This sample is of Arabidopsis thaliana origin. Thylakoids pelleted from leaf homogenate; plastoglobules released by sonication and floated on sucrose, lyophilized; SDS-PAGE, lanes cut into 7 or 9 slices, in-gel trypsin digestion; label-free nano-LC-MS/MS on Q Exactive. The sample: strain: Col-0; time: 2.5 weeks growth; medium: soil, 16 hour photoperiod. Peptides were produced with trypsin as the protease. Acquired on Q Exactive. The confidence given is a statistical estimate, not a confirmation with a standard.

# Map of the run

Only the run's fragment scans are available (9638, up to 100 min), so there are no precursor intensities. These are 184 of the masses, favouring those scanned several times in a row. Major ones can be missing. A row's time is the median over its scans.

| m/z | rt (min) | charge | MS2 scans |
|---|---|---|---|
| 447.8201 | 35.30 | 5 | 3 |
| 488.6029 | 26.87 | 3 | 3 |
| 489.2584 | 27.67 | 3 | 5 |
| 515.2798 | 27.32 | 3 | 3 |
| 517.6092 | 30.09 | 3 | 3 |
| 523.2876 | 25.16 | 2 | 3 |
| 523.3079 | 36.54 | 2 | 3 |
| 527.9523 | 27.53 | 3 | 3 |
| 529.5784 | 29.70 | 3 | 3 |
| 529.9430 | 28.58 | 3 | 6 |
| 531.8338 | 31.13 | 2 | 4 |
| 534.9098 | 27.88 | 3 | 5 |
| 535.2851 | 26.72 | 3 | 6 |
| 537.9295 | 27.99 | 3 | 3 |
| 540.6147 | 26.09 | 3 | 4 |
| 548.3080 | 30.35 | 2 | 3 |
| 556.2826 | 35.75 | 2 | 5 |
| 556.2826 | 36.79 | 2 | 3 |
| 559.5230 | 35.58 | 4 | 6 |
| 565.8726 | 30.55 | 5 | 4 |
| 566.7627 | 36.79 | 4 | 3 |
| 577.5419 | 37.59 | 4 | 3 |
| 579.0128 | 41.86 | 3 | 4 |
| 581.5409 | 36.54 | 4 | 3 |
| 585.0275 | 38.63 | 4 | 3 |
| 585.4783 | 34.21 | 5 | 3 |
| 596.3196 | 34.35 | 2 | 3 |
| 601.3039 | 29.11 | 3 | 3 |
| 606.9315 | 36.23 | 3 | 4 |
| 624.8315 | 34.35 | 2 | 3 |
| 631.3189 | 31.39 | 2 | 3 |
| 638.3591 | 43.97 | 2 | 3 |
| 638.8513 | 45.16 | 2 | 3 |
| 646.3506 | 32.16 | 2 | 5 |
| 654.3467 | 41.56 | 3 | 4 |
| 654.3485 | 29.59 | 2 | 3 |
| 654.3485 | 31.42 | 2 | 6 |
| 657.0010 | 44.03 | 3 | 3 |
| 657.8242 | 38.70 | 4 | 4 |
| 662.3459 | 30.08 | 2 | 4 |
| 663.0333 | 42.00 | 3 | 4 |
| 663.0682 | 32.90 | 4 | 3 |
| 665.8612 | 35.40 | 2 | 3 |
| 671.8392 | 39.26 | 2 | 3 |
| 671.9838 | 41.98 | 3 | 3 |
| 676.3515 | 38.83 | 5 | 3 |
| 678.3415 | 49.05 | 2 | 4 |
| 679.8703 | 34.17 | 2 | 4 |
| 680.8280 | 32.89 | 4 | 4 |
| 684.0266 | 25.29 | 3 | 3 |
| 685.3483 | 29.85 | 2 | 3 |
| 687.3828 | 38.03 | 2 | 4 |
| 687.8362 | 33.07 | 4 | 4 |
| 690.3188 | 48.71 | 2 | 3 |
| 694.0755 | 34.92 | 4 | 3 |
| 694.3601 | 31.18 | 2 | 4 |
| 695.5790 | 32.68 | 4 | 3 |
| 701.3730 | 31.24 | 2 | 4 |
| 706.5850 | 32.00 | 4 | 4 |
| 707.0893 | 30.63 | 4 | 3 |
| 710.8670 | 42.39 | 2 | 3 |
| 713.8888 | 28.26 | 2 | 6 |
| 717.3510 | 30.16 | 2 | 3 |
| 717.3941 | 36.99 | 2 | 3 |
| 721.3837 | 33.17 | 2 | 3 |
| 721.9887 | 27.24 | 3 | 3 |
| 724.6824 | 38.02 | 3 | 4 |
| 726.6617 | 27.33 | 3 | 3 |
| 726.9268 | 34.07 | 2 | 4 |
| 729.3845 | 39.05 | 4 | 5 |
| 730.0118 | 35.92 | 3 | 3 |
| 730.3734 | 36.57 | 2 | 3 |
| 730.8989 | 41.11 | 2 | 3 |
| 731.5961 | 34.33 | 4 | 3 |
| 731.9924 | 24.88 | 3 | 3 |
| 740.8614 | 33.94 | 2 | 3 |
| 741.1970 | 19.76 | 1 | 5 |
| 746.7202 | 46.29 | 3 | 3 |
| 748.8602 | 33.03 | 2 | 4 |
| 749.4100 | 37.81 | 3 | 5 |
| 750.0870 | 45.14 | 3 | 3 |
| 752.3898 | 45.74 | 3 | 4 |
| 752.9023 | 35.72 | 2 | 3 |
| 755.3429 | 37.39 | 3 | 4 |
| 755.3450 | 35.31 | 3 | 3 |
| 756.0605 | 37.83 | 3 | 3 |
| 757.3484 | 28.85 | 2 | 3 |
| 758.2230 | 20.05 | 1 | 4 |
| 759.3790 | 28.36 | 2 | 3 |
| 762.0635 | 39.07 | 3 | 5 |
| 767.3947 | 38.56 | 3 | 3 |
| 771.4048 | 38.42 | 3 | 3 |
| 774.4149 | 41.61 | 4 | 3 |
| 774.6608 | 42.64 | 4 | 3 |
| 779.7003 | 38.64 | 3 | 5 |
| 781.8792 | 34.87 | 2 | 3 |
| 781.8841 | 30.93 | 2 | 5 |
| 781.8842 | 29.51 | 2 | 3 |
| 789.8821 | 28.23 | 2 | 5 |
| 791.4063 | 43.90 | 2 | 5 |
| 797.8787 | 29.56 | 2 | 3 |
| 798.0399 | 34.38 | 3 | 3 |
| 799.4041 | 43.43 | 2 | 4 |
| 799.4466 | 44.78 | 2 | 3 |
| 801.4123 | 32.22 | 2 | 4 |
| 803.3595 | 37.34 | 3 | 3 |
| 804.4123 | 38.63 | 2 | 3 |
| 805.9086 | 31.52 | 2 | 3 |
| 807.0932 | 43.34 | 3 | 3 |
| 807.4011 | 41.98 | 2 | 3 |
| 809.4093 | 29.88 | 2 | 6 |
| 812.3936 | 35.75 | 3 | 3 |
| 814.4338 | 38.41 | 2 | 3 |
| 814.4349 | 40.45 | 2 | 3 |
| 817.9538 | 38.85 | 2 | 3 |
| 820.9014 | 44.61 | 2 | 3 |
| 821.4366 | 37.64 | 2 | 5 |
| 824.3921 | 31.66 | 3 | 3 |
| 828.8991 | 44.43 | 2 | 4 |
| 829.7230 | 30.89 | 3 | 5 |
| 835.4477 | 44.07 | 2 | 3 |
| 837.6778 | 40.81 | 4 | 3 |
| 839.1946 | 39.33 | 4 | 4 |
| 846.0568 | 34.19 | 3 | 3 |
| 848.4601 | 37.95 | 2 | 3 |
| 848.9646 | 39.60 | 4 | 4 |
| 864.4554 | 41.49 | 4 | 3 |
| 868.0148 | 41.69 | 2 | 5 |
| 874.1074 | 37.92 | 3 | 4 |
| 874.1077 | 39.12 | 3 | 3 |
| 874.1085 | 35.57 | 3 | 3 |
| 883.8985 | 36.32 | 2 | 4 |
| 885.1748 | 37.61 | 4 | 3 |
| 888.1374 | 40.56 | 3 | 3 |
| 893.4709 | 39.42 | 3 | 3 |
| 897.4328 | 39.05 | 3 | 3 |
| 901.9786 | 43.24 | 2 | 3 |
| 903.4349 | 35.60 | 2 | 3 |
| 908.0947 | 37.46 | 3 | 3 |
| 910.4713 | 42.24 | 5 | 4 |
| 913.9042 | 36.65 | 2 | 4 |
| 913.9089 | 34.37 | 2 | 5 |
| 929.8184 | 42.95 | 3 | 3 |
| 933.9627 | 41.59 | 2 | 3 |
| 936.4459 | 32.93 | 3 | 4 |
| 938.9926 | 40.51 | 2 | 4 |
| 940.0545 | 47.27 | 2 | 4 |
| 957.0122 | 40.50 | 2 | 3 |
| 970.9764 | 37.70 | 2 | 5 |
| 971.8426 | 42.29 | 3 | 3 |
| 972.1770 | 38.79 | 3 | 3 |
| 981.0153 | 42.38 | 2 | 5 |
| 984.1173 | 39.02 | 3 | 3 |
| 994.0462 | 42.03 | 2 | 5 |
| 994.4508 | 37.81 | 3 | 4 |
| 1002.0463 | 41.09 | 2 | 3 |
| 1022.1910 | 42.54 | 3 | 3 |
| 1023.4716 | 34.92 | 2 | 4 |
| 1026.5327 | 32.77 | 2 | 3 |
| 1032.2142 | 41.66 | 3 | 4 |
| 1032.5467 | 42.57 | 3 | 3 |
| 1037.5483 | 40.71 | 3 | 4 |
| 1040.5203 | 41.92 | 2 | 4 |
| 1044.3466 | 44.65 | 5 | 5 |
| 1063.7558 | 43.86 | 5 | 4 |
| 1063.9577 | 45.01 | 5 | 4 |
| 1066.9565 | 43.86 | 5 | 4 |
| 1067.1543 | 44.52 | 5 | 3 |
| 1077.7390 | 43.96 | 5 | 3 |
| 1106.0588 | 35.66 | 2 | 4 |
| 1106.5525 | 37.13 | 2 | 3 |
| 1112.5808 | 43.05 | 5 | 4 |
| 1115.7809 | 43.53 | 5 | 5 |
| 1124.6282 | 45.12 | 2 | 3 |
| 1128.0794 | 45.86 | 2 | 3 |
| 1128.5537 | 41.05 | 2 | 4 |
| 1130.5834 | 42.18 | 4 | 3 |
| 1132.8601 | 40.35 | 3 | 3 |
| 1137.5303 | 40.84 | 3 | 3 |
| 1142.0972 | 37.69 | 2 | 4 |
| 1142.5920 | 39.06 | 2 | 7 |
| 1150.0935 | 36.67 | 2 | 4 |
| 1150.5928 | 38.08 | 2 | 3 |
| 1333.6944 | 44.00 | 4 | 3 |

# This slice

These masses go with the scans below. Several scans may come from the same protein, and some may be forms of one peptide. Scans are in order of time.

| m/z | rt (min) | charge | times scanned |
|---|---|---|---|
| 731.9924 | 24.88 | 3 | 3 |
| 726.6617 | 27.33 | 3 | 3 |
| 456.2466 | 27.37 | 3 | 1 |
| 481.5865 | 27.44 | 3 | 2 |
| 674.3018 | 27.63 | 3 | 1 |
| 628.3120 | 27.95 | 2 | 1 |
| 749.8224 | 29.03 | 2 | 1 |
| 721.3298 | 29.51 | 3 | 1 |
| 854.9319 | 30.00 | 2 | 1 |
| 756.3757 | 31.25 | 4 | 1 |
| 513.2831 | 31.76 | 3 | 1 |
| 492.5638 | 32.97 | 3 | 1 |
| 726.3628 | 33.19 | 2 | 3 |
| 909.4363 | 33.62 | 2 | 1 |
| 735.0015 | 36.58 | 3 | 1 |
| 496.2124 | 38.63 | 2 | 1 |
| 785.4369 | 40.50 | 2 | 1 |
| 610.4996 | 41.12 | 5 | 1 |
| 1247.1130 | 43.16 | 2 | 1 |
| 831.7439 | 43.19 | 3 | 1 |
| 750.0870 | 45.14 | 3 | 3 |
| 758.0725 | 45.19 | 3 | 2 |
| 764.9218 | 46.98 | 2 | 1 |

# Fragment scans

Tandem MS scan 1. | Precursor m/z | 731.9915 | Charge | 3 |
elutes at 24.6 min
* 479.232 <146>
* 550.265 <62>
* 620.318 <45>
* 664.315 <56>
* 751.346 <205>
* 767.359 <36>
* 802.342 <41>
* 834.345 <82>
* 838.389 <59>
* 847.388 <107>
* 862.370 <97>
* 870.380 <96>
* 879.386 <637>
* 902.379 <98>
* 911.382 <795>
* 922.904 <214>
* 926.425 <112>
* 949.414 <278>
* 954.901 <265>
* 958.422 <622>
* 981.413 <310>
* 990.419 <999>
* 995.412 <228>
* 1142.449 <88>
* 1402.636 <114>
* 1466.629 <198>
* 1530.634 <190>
Possible identities:
1) TIASPGHGIM[+15.9949]AM[+15.9949]DESNATC[+71.0371]GK | 90%
From: Fructose-bisphosphate aldolase 1, chloroplastic (FBA1, Q9SJU4)
Peaks accounted for:
  990.419 y19++
  911.382 y17++
  879.386 y17-CH4SO++
  958.422 y19-CH4SO++
  981.413 y19-H2O++
  954.901 y18++
  995.412 y9+
  922.904 y18-CH4SO++
  751.346 y7+
  1466.629 y14-CH4SO+
  1530.634 b15+
  479.232 y4+
  902.379 y17-H2O++
  862.370 y8-H2O+
  1142.449 y10+
  834.345 y15++
  550.265 y5+
  664.315 y6+
  802.342 y15-CH4SO++

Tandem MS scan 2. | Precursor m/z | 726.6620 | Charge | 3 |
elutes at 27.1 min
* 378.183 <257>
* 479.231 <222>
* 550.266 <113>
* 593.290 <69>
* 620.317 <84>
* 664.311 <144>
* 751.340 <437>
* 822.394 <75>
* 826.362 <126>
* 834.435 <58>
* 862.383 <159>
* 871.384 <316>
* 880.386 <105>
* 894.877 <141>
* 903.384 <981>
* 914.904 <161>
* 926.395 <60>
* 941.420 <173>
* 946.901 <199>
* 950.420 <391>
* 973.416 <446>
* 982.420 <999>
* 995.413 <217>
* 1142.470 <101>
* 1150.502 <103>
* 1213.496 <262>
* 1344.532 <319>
Against scan 1, the neutral mass is about 15.99 Da lighter. Recurring here: scan 1's y4+, y5+, y6+, y7+ and y9+. Shifted by that mass, divided by the ion's charge: that scan's y15++ to 826.362, y17++ to 903.384, y18++ to 946.901, y19++ to 982.420.
Possible identities:
1) TIASPGHGIMAM[+15.9949]DESNATC[+71.0371]GK | 60%
2) TIASPGHGIM[+15.9949]AMDESNATC[+71.0371]GK | 25%
The site of the modification is ambiguous.
From: Fructose-bisphosphate aldolase 1, chloroplastic (FBA1, Q9SJU4)
Peaks accounted for (top candidate):
  982.420 y19++
  903.384 y17++
  973.416 y19-H2O++
  751.340 y7+
  950.420 y19-CH4SO++
  1344.532 y12+
  871.384 y17-CH4SO++
  1213.496 y11+
  378.183 y3+
  479.231 y4+
  995.413 y9+
  946.901 y18++
  914.904 y18-CH4SO++
  862.383 y8-H2O+
  664.311 y6+
  894.877 y17-NH3++
  826.362 y15++
  550.266 y5+
  880.386 y8+
  593.290 PGHGIM internal
  834.435 b9+

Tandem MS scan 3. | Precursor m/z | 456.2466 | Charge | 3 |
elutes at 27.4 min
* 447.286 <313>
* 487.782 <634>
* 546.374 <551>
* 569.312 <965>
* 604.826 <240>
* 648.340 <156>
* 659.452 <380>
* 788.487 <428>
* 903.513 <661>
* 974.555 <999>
Possible identities:
1) ASAYADELVKTAK | 99%
From: Fructose-bisphosphate aldolase 1, chloroplastic (FBA1, Q9SJU4)
Peaks accounted for:
  974.555 y9+
  569.312 y10++
  903.513 y8+
  487.782 y9++
  788.487 y7+
  659.452 y6+
  447.286 y4+
  604.826 y11++
  648.340 y12++

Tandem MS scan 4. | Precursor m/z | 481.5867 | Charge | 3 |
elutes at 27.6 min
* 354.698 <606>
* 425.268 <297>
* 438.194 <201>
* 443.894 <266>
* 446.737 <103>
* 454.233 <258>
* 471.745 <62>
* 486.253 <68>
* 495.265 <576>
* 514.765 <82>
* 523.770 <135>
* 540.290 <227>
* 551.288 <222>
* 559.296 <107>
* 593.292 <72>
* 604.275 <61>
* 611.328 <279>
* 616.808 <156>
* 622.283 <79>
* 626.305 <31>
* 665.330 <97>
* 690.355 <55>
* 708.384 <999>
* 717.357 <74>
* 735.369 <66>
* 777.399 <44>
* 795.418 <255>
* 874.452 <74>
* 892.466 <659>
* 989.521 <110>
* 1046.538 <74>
Possible identities:
1) LPDAGPPSPADHLR | 99%
From: L-ascorbate peroxidase T, chloroplastic (APXT, Q42593)
Peaks accounted for:
  708.384 y6+
  892.466 y8+
  354.698 y6++
  495.265 y9++
  425.268 y3+
  611.328 y5+
  443.894 y13+++
  454.233 b5+
  795.418 y7+
  540.290 y4+
  551.288 b6+
  616.808 y12++
  523.770 y10++
  989.521 y9+
  559.296 y11++
  446.737 y8++
  665.330 y13++
  514.765 y10-H2O++
  1046.538 y10+
  717.357 b8-H2O+
  874.452 y8-H2O+
  486.253 y9-H2O++
  735.369 b8+
  777.399 y7-H2O+

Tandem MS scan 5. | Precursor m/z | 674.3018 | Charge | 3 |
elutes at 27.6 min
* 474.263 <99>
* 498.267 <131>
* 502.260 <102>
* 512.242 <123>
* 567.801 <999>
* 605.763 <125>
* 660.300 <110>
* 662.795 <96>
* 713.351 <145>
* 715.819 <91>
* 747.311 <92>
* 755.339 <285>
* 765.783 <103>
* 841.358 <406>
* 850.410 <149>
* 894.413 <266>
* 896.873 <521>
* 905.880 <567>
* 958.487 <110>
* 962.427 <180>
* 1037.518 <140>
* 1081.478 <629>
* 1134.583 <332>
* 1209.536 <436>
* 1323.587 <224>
Possible identities:
1) PIEGDWNGAGC[+71.0371]HTNYSTK | 90%
From: Glutamine synthetase, chloroplastic/mitochondrial (GLN2, Q43127)
Peaks accounted for:
  1081.478 y9+
  905.880 y16++
  896.873 y16-H2O++
  1209.536 y11+
  841.358 y15++
  755.339 y13++
  1323.587 y12+
  962.427 y17++
  850.410 y7+
  713.351 y6+
  498.267 y4+
  512.242 b5+

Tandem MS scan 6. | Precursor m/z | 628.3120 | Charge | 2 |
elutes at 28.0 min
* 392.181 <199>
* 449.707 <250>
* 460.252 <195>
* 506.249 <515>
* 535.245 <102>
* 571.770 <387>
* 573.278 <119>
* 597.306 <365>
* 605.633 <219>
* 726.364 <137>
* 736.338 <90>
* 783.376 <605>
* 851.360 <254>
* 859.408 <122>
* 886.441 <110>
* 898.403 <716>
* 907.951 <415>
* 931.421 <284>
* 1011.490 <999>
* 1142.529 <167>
Possible identities:
1) IMLDGEHGIDR | 99%
From: Fructose-bisphosphate aldolase 1, chloroplastic (FBA1, Q9SJU4)
Peaks accounted for:
  1011.490 y9+
  898.403 y8+
  783.376 y7+
  506.249 y9++
  571.770 y10++
  597.306 y5+
  449.707 y8++
  460.252 y4+
  1142.529 y10+
  726.364 y6+

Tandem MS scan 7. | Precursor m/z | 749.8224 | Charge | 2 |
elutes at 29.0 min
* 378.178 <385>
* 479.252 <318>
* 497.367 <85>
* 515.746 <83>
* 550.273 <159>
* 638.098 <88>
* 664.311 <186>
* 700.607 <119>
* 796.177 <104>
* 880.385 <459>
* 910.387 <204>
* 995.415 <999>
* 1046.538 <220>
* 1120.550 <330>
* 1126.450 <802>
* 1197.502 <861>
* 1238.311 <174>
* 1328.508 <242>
Compared with scan 1, this peptide measures about 695.32 Da lighter. Shared peaks include that scan's y5+, y6+ and y9+.
Possible identities:
1) GIMAMDESNATC[+71.0371]GK | 90%
From: Fructose-bisphosphate aldolase 1, chloroplastic (FBA1, Q9SJU4)
Peaks accounted for:
  995.415 y9+
  1197.502 y11+
  1126.450 y10+
  880.385 y8+
  378.178 y3+
  1328.508 y12+
  664.311 y6+
  550.273 y5+

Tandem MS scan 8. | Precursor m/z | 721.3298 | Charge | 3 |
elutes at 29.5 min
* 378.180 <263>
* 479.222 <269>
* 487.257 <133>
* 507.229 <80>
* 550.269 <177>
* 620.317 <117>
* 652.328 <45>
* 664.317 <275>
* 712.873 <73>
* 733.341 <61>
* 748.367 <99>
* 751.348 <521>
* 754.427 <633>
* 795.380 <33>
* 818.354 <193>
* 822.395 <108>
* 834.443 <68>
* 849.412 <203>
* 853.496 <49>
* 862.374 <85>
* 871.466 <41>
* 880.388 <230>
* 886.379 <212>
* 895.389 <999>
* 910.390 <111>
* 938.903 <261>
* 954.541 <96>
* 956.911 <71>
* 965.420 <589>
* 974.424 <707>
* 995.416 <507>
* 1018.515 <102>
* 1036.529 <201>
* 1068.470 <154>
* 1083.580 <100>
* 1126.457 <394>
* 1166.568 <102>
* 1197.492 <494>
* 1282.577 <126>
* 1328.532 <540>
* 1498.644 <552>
Compared with scan 1, this peptide measures about 31.99 Da lighter. The peaks in common include that scan's y4+, y5+, y6+, y7+ and y9+. Shifted by that mass, divided by the ion's charge: scan 1's y15++ to 818.354, y17++ to 895.389, y18++ to 938.903, y19++ to 974.424.
Possible identities:
1) TIASPGHGIMAMDESNATC[+71.0371]GK | 90%
From: Fructose-bisphosphate aldolase 1, chloroplastic (FBA1, Q9SJU4)
Peaks accounted for:
  895.389 y17++
  974.424 y19++
  965.420 y19-H2O++
  1328.532 y12+
  751.348 y7+
  995.416 y9+
  1197.492 y11+
  1126.457 y10+
  664.317 y6+
  479.222 y4+
  378.180 y3+
  938.903 y18++
  880.388 y8+
  886.379 y17-H2O++
  1036.529 b11+
  818.354 y15++
  550.269 y5+
  1282.577 b13+
  1018.515 b11-H2O+
  862.374 y8-H2O+
  834.443 b9+
  733.341 y7-H2O+

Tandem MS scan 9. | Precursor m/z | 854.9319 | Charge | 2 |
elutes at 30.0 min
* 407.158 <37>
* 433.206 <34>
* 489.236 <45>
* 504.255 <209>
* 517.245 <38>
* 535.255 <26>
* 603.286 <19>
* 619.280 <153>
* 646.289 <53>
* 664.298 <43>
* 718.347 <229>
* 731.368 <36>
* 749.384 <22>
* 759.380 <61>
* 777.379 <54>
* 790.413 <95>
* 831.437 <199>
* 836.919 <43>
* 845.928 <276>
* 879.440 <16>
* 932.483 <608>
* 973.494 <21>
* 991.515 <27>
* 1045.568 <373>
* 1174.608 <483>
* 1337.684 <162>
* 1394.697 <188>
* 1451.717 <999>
Possible identities:
1) EKGGYEITIVDASNGR | 99%
From: Cytochrome f (petA, P56771)
Peaks accounted for:
  1451.717 y14+
  932.483 y9+
  1174.608 y11+
  1045.568 y10+
  845.928 precursor-H2O++
  718.347 y7+
  504.255 y5+
  831.437 y8+
  1394.697 y13+
  1337.684 y12+
  619.280 y6+
  790.413 y15++
  759.380 b7-H2O+
  777.379 b7+
  646.289 b6-H2O+
  664.298 b6+
  517.245 b5-H2O+
  407.158 GGYE internal
  991.515 b9+
  535.255 b5+
  749.384 a7+
  973.494 b9-H2O+

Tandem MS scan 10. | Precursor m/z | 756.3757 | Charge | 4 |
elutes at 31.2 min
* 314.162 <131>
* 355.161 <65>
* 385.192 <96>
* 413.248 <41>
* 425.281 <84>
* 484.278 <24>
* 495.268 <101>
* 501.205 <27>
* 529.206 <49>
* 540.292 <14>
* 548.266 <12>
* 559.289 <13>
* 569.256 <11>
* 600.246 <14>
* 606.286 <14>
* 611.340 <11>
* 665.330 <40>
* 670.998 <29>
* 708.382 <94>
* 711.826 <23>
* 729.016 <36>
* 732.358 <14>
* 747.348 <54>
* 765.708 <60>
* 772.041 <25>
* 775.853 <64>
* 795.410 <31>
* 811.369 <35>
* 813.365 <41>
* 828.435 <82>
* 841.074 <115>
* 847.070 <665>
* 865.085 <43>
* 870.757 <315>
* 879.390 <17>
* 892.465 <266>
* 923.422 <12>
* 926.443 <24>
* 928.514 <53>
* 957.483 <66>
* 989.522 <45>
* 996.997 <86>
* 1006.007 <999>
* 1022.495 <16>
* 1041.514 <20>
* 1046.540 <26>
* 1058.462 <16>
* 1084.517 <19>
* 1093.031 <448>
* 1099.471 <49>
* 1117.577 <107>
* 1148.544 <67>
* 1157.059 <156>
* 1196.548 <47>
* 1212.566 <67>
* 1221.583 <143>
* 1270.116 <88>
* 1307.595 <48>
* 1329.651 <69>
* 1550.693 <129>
Against scan 4, this peptide measures about 1579.74 Da heavier. The peaks in common include scan 4's y6+, y7+, y8+, y9+, y9++, y10+, y11++ and y13++.
Possible identities:
1) VDVVAPEQC[+71.0371]PEEGRLPDAGPPSPADHLR | 90%
From: L-ascorbate peroxidase T, chloroplastic (APXT, Q42593)
Peaks accounted for:
  1006.007 y19++
  847.070 y23+++
  1093.031 y20++
  870.757 y24+++
  892.465 y8+
  1157.059 y21++
  1221.583 y22++
  1117.577 y11+
  495.268 y9++
  708.382 y6+
  1270.116 y23++
  996.997 y19-H2O++
  828.435 y16++
  1329.651 y13+
  1148.544 y21-NH3++
  1212.566 y22-H2O++
  957.483 y18++
  355.161 PEQ internal
  529.206 PEQC[+71.0371] internal
  989.522 y9+
  413.248 b4+
  665.330 y13++
  729.016 y20+++
  795.410 y7+
  670.998 y19+++
  1046.540 y10+
  484.278 b5+
  1084.517 y20-NH3++
  540.292 y4+
  559.289 y11++

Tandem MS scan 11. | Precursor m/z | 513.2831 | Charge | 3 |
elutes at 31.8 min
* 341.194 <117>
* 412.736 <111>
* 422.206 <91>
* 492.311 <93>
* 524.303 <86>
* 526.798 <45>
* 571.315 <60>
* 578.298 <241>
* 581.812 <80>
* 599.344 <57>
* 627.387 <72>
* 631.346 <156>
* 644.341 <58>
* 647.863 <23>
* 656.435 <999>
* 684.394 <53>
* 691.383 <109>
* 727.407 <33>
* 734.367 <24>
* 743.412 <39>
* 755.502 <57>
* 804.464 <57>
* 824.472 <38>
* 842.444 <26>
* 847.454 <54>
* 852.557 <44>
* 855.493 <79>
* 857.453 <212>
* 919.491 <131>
Possible identities:
1) YIVDKDLLGVM(ox)QK | 99%
From: Aspartate carbamoyltransferase, chloroplastic (PYRB, P49077)
Peaks accounted for:
  578.298 y5+
  631.346 y11++
  919.491 y8+
  691.383 y6+
  422.206 y3+
  524.303 y9++
  581.812 y10++
  855.493 y8-CH4SO+
  627.387 y6-CH4SO+
  599.344 y11-CH4SO++
  804.464 y7+
  847.454 b7+
  734.367 b6+

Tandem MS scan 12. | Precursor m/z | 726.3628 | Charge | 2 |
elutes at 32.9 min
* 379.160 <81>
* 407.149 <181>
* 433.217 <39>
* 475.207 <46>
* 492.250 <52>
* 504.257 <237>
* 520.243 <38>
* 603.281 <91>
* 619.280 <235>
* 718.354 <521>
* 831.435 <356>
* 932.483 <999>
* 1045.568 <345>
Against scan 9, this peptide measures about 257.14 Da lighter. Recurring here: that scan's y5+, y6+, y7+, y8+, y9+ and y10+. Shifted by that mass: scan 9's b7+ to 520.243 (b5+ here).
Possible identities:
1) GGYEITIVDASNGR | 99%
From: Cytochrome f (petA, P56771)
Peaks accounted for:
  932.483 y9+
  718.354 y7+
  831.435 y8+
  1045.568 y10+
  504.257 y5+
  619.280 y6+
  603.281 b6-H2O+
  492.250 a5+
  433.217 y4+
  520.243 b5+

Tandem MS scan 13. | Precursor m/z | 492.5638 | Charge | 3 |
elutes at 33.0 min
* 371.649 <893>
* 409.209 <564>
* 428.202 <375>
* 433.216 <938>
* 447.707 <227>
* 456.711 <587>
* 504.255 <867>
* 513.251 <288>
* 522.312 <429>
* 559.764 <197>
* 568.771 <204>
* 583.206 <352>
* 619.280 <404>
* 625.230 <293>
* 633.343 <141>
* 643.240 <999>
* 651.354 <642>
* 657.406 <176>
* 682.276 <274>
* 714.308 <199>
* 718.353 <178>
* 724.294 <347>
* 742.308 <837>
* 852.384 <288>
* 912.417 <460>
Possible identities:
1) GGYEITIVDASNGR, carrying an aluminium ion in place of three protons (+23.958 Da) at an undetermined site | 40%
From: Cytochrome f (petA, P56771), if the peptide is right
Peaks accounted for:
  643.240 y6+
  433.216 y4+
  504.255 y5+
  742.308 y7+
  428.202 y8++
  724.294 y7-H2O+
  625.230 y6-H2O+

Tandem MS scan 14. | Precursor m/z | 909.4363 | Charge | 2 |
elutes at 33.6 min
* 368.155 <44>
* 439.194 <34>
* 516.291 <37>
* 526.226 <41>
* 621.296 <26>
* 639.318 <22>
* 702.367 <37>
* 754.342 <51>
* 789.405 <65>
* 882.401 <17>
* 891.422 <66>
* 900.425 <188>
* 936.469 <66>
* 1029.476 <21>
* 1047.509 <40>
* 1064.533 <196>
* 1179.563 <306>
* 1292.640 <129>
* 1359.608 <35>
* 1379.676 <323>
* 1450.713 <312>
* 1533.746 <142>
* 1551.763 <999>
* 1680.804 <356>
Possible identities:
1) HETASIDQFSWGVANR | 99%
From: Glutamine synthetase, chloroplastic/mitochondrial (GLN2, Q43127)
Peaks accounted for:
  1551.763 y14+
  1680.804 y15+
  1379.676 y12+
  1450.713 y13+
  1179.563 y10+
  1064.533 y9+
  900.425 precursor-H2O++
  1533.746 y14-H2O+
  1292.640 y11+
  936.469 y8+
  789.405 y7+
  754.342 b7+
  368.155 b3+
  526.226 b5+
  1047.509 y9-NH3+
  516.291 y5+
  702.367 y6+
  1359.608 b12+
  439.194 b4+
  621.296 b6-H2O+
  639.318 b6+
  1029.476 b9+
  882.401 b8+

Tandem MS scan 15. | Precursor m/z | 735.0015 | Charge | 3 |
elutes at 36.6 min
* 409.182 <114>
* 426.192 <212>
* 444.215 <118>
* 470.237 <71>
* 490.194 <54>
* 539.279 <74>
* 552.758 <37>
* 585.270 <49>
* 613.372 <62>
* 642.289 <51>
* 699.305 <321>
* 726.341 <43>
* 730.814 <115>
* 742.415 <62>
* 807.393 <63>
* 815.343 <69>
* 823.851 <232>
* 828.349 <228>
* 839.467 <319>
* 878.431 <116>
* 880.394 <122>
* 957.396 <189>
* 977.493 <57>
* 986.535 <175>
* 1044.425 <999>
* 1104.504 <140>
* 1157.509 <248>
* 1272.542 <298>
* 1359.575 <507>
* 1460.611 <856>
Possible identities:
1) DNLTLWTSDISEEGGDDAHK | 99%
From: phosphoenolpyruvate carboxylase (AT9943_LOCUS9249, A0A7G2EJX0)
Peaks accounted for:
  1044.425 y10+
  1460.611 y14+
  1359.575 y13+
  699.305 y7+
  1272.542 y12+
  1157.509 y11+
  823.851 y15++
  828.349 y8+
  426.192 b4-H2O+
  957.396 y9+
  880.394 y16++
  444.215 b4+
  730.814 y14++
  539.279 b5-H2O+
  470.237 y4+
  815.343 y15-NH3++
  490.194 WTSD internal
  642.289 y6+
  585.270 y5+
  726.341 b6-NH3+

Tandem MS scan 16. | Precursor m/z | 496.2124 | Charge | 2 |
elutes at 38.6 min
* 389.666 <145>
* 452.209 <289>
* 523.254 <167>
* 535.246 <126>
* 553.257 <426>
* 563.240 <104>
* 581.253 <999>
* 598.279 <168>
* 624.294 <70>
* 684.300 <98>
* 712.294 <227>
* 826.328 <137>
Possible identities:
1) VQLSEMNF with an aluminium ion in place of three protons (+23.958 Da) (unlocalised) | 25%
From: Cytochrome f (petA, P56771), if the peptide is right
Peaks accounted for:
  581.253 b5+
  553.257 a5+
  712.294 b6+
  826.328 b7+
  563.240 b5-H2O+
  684.300 a6+

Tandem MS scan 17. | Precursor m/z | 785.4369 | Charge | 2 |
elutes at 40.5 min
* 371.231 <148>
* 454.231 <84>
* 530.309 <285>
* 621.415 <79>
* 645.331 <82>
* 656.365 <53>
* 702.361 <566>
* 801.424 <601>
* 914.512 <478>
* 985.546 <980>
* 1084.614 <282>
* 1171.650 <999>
Possible identities:
1) LDGISVALVGDLANGR | 99%
From: Aspartate carbamoyltransferase, chloroplastic (PYRB, P49077)
Peaks accounted for:
  1171.650 y12+
  985.546 y10+
  801.424 y8+
  702.361 y7+
  914.512 y9+
  530.309 y5+
  1084.614 y11+
  371.231 ISVA internal
  645.331 y6+
  656.365 b7+

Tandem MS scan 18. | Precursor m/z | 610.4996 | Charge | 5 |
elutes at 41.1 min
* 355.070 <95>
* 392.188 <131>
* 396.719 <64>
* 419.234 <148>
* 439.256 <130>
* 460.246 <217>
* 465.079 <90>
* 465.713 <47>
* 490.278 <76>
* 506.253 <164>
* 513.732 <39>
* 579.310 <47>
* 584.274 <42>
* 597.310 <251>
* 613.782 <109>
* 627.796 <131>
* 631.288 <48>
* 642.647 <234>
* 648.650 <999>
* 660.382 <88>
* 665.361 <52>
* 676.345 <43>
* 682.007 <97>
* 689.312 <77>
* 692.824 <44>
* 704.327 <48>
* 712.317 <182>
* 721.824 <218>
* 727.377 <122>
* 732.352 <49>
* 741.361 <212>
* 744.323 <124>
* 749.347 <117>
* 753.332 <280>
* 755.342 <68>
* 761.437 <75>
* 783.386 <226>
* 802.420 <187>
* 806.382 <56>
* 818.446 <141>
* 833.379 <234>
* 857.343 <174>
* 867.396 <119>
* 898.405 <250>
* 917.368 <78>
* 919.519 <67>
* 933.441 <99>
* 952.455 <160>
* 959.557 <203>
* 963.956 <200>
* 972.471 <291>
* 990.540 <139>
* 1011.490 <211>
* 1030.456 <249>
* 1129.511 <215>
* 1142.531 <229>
Possible identities:
1) YAAISQDSGLVPIVEPEIMLDGEHGIDR with an aluminium ion in place of three protons (+23.958 Da); the site is not settled | 40%
From: Fructose-bisphosphate aldolase 1, chloroplastic (FBA1, Q9SJU4), if the peptide is right
Peaks accounted for:
  597.310 y5+
  898.405 y8+
  1030.456 b10+
  1142.531 y10+
  783.386 y7+
  460.246 y4+
  1129.511 b11+
  741.361 y13++
  1011.490 y9+
  506.253 b5+
  419.234 b4+
  392.188 y7++
  439.256 PIVE internal
  917.368 b9+
  732.352 y13-H2O++
  579.310 y5-H2O+
  692.824 y12++

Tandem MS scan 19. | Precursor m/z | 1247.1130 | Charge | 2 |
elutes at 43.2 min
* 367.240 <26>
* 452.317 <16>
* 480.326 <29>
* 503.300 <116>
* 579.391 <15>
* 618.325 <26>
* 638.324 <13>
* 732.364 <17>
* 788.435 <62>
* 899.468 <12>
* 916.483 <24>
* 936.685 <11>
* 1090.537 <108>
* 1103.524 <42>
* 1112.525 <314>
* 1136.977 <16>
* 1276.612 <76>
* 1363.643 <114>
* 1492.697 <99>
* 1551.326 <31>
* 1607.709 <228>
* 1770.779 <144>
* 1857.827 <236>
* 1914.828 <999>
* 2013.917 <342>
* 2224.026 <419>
Possible identities:
1) GLVPLVGSYDESWC[+71.0371]QGLDGLASR | 90%
From: Fructose-bisphosphate aldolase 1, chloroplastic (FBA1, Q9SJU4)
Peaks accounted for:
  1914.828 y17+
  2224.026 y20+
  2013.917 y18+
  1112.525 y20++
  1857.827 y16+
  1607.709 y14+
  1770.779 y15+
  503.300 y5+
  1363.643 y12+
  1090.537 y10+
  1492.697 y13+
  1276.612 y11+
  788.435 y8+
  1103.524 y20-H2O++
  480.326 b5+
  367.240 b4+
  618.325 y6+
  916.483 y9+
  579.391 b6+
  899.468 y9-NH3+

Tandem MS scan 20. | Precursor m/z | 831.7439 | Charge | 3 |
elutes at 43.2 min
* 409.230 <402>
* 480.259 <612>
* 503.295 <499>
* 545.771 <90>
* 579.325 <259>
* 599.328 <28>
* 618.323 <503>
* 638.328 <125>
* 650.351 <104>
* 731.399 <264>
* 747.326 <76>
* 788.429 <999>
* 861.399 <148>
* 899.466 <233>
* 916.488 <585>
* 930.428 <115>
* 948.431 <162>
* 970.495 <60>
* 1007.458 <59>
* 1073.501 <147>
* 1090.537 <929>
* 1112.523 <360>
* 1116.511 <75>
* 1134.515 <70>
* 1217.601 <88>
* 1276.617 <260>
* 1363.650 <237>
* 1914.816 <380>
Same neutral mass as scan 19, at another charge and at about the same time. The peaks in common include scan 19's y6+, y8+, y9+, y10+, y11+, y12+, y17+ and y20++.
Possible identities:
1) GLVPLVGSYDESWC[+71.0371]QGLDGLASR | 90%
From: Fructose-bisphosphate aldolase 1, chloroplastic (FBA1, Q9SJU4)
Peaks accounted for:
  788.429 y8+
  1090.537 y10+
  916.488 y9+
  618.323 y6+
  503.295 y5+
  1914.816 y17+
  1112.523 y20++
  731.399 y7+
  1276.617 y11+
  1363.650 y12+
  899.466 y9-NH3+
  1073.501 y10-NH3+
  545.771 y10++
  1217.601 b12+
  1007.458 y18++

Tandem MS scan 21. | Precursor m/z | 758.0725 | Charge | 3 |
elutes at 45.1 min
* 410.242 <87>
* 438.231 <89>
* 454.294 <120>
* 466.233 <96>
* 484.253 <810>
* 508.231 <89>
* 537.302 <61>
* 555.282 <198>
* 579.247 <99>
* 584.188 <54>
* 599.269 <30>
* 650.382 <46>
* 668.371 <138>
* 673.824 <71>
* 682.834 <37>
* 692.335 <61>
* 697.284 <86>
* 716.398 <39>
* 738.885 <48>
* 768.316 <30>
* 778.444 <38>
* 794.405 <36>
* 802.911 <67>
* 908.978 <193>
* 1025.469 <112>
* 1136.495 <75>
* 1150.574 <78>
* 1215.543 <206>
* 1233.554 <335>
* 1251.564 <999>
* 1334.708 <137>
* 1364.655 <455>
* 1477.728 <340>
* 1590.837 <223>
Possible identities:
1) GALNVGAVLILPEGFELAPPDR, carrying an aluminium ion in place of three protons (+23.958 Da) at an undetermined site | 40%
From: Cytochrome f (petA, P56771), if the peptide is right
Peaks accounted for:
  1251.564 y11+
  484.253 y4+
  1364.655 y12+
  1477.728 y13+
  1233.554 y11-H2O+
  1590.837 y14+
  555.282 y5+
  668.371 y6+
  1025.469 y9+
  466.233 y4-H2O+
  438.231 b5-NH3+
  697.284 PEGFE(al)L internal
  1136.495 y10-H2O+
  673.824 y12-H2O++
  778.444 b9-NH3+
  682.834 y12++

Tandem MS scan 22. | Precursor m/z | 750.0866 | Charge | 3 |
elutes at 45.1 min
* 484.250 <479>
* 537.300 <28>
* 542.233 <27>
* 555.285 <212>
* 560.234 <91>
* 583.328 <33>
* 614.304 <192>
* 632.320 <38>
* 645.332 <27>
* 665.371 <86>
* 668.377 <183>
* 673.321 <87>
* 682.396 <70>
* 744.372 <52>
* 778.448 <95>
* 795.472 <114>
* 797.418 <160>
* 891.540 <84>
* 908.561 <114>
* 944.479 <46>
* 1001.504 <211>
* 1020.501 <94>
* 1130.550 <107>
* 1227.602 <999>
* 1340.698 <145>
Possible identities:
1) GALNVGAVLILPEGFELAPPDR | 99%
From: Cytochrome f (petA, P56771)
Peaks accounted for:
  1227.602 y11+
  484.250 y4+
  555.285 y5+
  1001.504 y9+
  614.304 y11++
  668.377 y6+
  797.418 y7+
  1340.698 y12+
  795.472 b9+
  908.561 b10+
  1130.550 y10+
  778.448 b9-NH3+
  560.234 PEGFE internal
  673.321 PEGFEL internal
  665.371 b8-NH3+
  891.540 b10-NH3+
  682.396 b8+
  944.479 y8+
  583.328 b7+

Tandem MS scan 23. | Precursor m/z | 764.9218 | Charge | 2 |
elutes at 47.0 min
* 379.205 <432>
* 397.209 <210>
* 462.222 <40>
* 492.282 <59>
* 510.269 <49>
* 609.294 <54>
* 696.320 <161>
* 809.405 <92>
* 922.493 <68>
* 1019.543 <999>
Possible identities: no peptide assigned

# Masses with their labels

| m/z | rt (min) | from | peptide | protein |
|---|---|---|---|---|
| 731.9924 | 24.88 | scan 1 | TIASPGHGIM[+15.9949]AM[+15.9949]DESNATC[+71.0371]GK | FBA1 |
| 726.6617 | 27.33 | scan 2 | TIASPGHGIMAM[+15.9949]DESNATC[+71.0371]GK (site uncertain) | FBA1 |
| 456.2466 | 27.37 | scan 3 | ASAYADELVKTAK | FBA1 |
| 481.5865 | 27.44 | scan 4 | LPDAGPPSPADHLR | APXT |
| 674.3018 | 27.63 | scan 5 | PIEGDWNGAGC[+71.0371]HTNYSTK | GLN2 |
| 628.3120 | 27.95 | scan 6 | IMLDGEHGIDR | FBA1 |
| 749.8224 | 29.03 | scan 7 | GIMAMDESNATC[+71.0371]GK | FBA1 |
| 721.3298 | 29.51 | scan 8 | TIASPGHGIMAMDESNATC[+71.0371]GK | FBA1 |
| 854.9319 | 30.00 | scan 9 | EKGGYEITIVDASNGR | petA |
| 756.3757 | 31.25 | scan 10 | VDVVAPEQC[+71.0371]PEEGRLPDAGPPSPADHLR | APXT |
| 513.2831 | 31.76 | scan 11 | YIVDKDLLGVM(ox)QK | PYRB |
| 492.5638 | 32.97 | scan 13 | GGYEITIVDASNGR with an aluminium ion in place of three protons (+23.958 Da) (unlocalised) (only a guess) | petA, if the peptide is right |
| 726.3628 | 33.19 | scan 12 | GGYEITIVDASNGR | petA |
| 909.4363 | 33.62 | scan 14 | HETASIDQFSWGVANR | GLN2 |
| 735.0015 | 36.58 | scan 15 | DNLTLWTSDISEEGGDDAHK | phosphoenolpyruvate carboxylase (A0A7G2EJX0) |
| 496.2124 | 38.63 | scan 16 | VQLSEMNF + an aluminium ion in place of three protons (+23.958 Da) (site open) (only a guess) | petA, if the peptide is right |
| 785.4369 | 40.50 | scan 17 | LDGISVALVGDLANGR | PYRB |
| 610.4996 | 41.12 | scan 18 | YAAISQDSGLVPIVEPEIMLDGEHGIDR, carrying an aluminium ion in place of three protons (+23.958 Da) at an undetermined site (only a guess) | FBA1, if the peptide is right |
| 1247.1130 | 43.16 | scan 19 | GLVPLVGSYDESWC[+71.0371]QGLDGLASR | FBA1 |
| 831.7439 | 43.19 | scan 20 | GLVPLVGSYDESWC[+71.0371]QGLDGLASR | FBA1 |
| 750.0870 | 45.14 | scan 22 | GALNVGAVLILPEGFELAPPDR | petA |
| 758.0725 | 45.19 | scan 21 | GALNVGAVLILPEGFELAPPDR + an aluminium ion in place of three protons (+23.958 Da) (site open) (only a guess) | petA, if the peptide is right |
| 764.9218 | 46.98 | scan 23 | not assigned | - |

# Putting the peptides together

- Scans 1, 2, 3, 6, 7, 8, 19 and 20: 5 peptides of Fructose-bisphosphate aldolase 1, chloroplastic (FBA1, Q9SJU4). These scans cover residues 49-82, 151-173 and 229-239 of its 399 residues. Scan 18 may belong here too.
- Scans 4 and 10: 2 peptides of L-ascorbate peroxidase T, chloroplastic (APXT, Q42593). These scans cover residues 194-221 of its 426 residues.
- Scans 5 and 14: 2 peptides of Glutamine synthetase, chloroplastic/mitochondrial (GLN2, Q43127). These scans cover residues 296-313 and 354-369 of its 430 residues.
- Scans 9, 12 and 22: 3 peptides of Cytochrome f (petA, P56771). These scans cover residues 102-123 and 221-236 of its 320 residues. Scans 13, 16 and 21 may belong here too.
- Scans 11 and 17: 2 peptides of Aspartate carbamoyltransferase, chloroplastic (PYRB, P49077). These scans cover residues 233-248 and 330-342 of its 390 residues.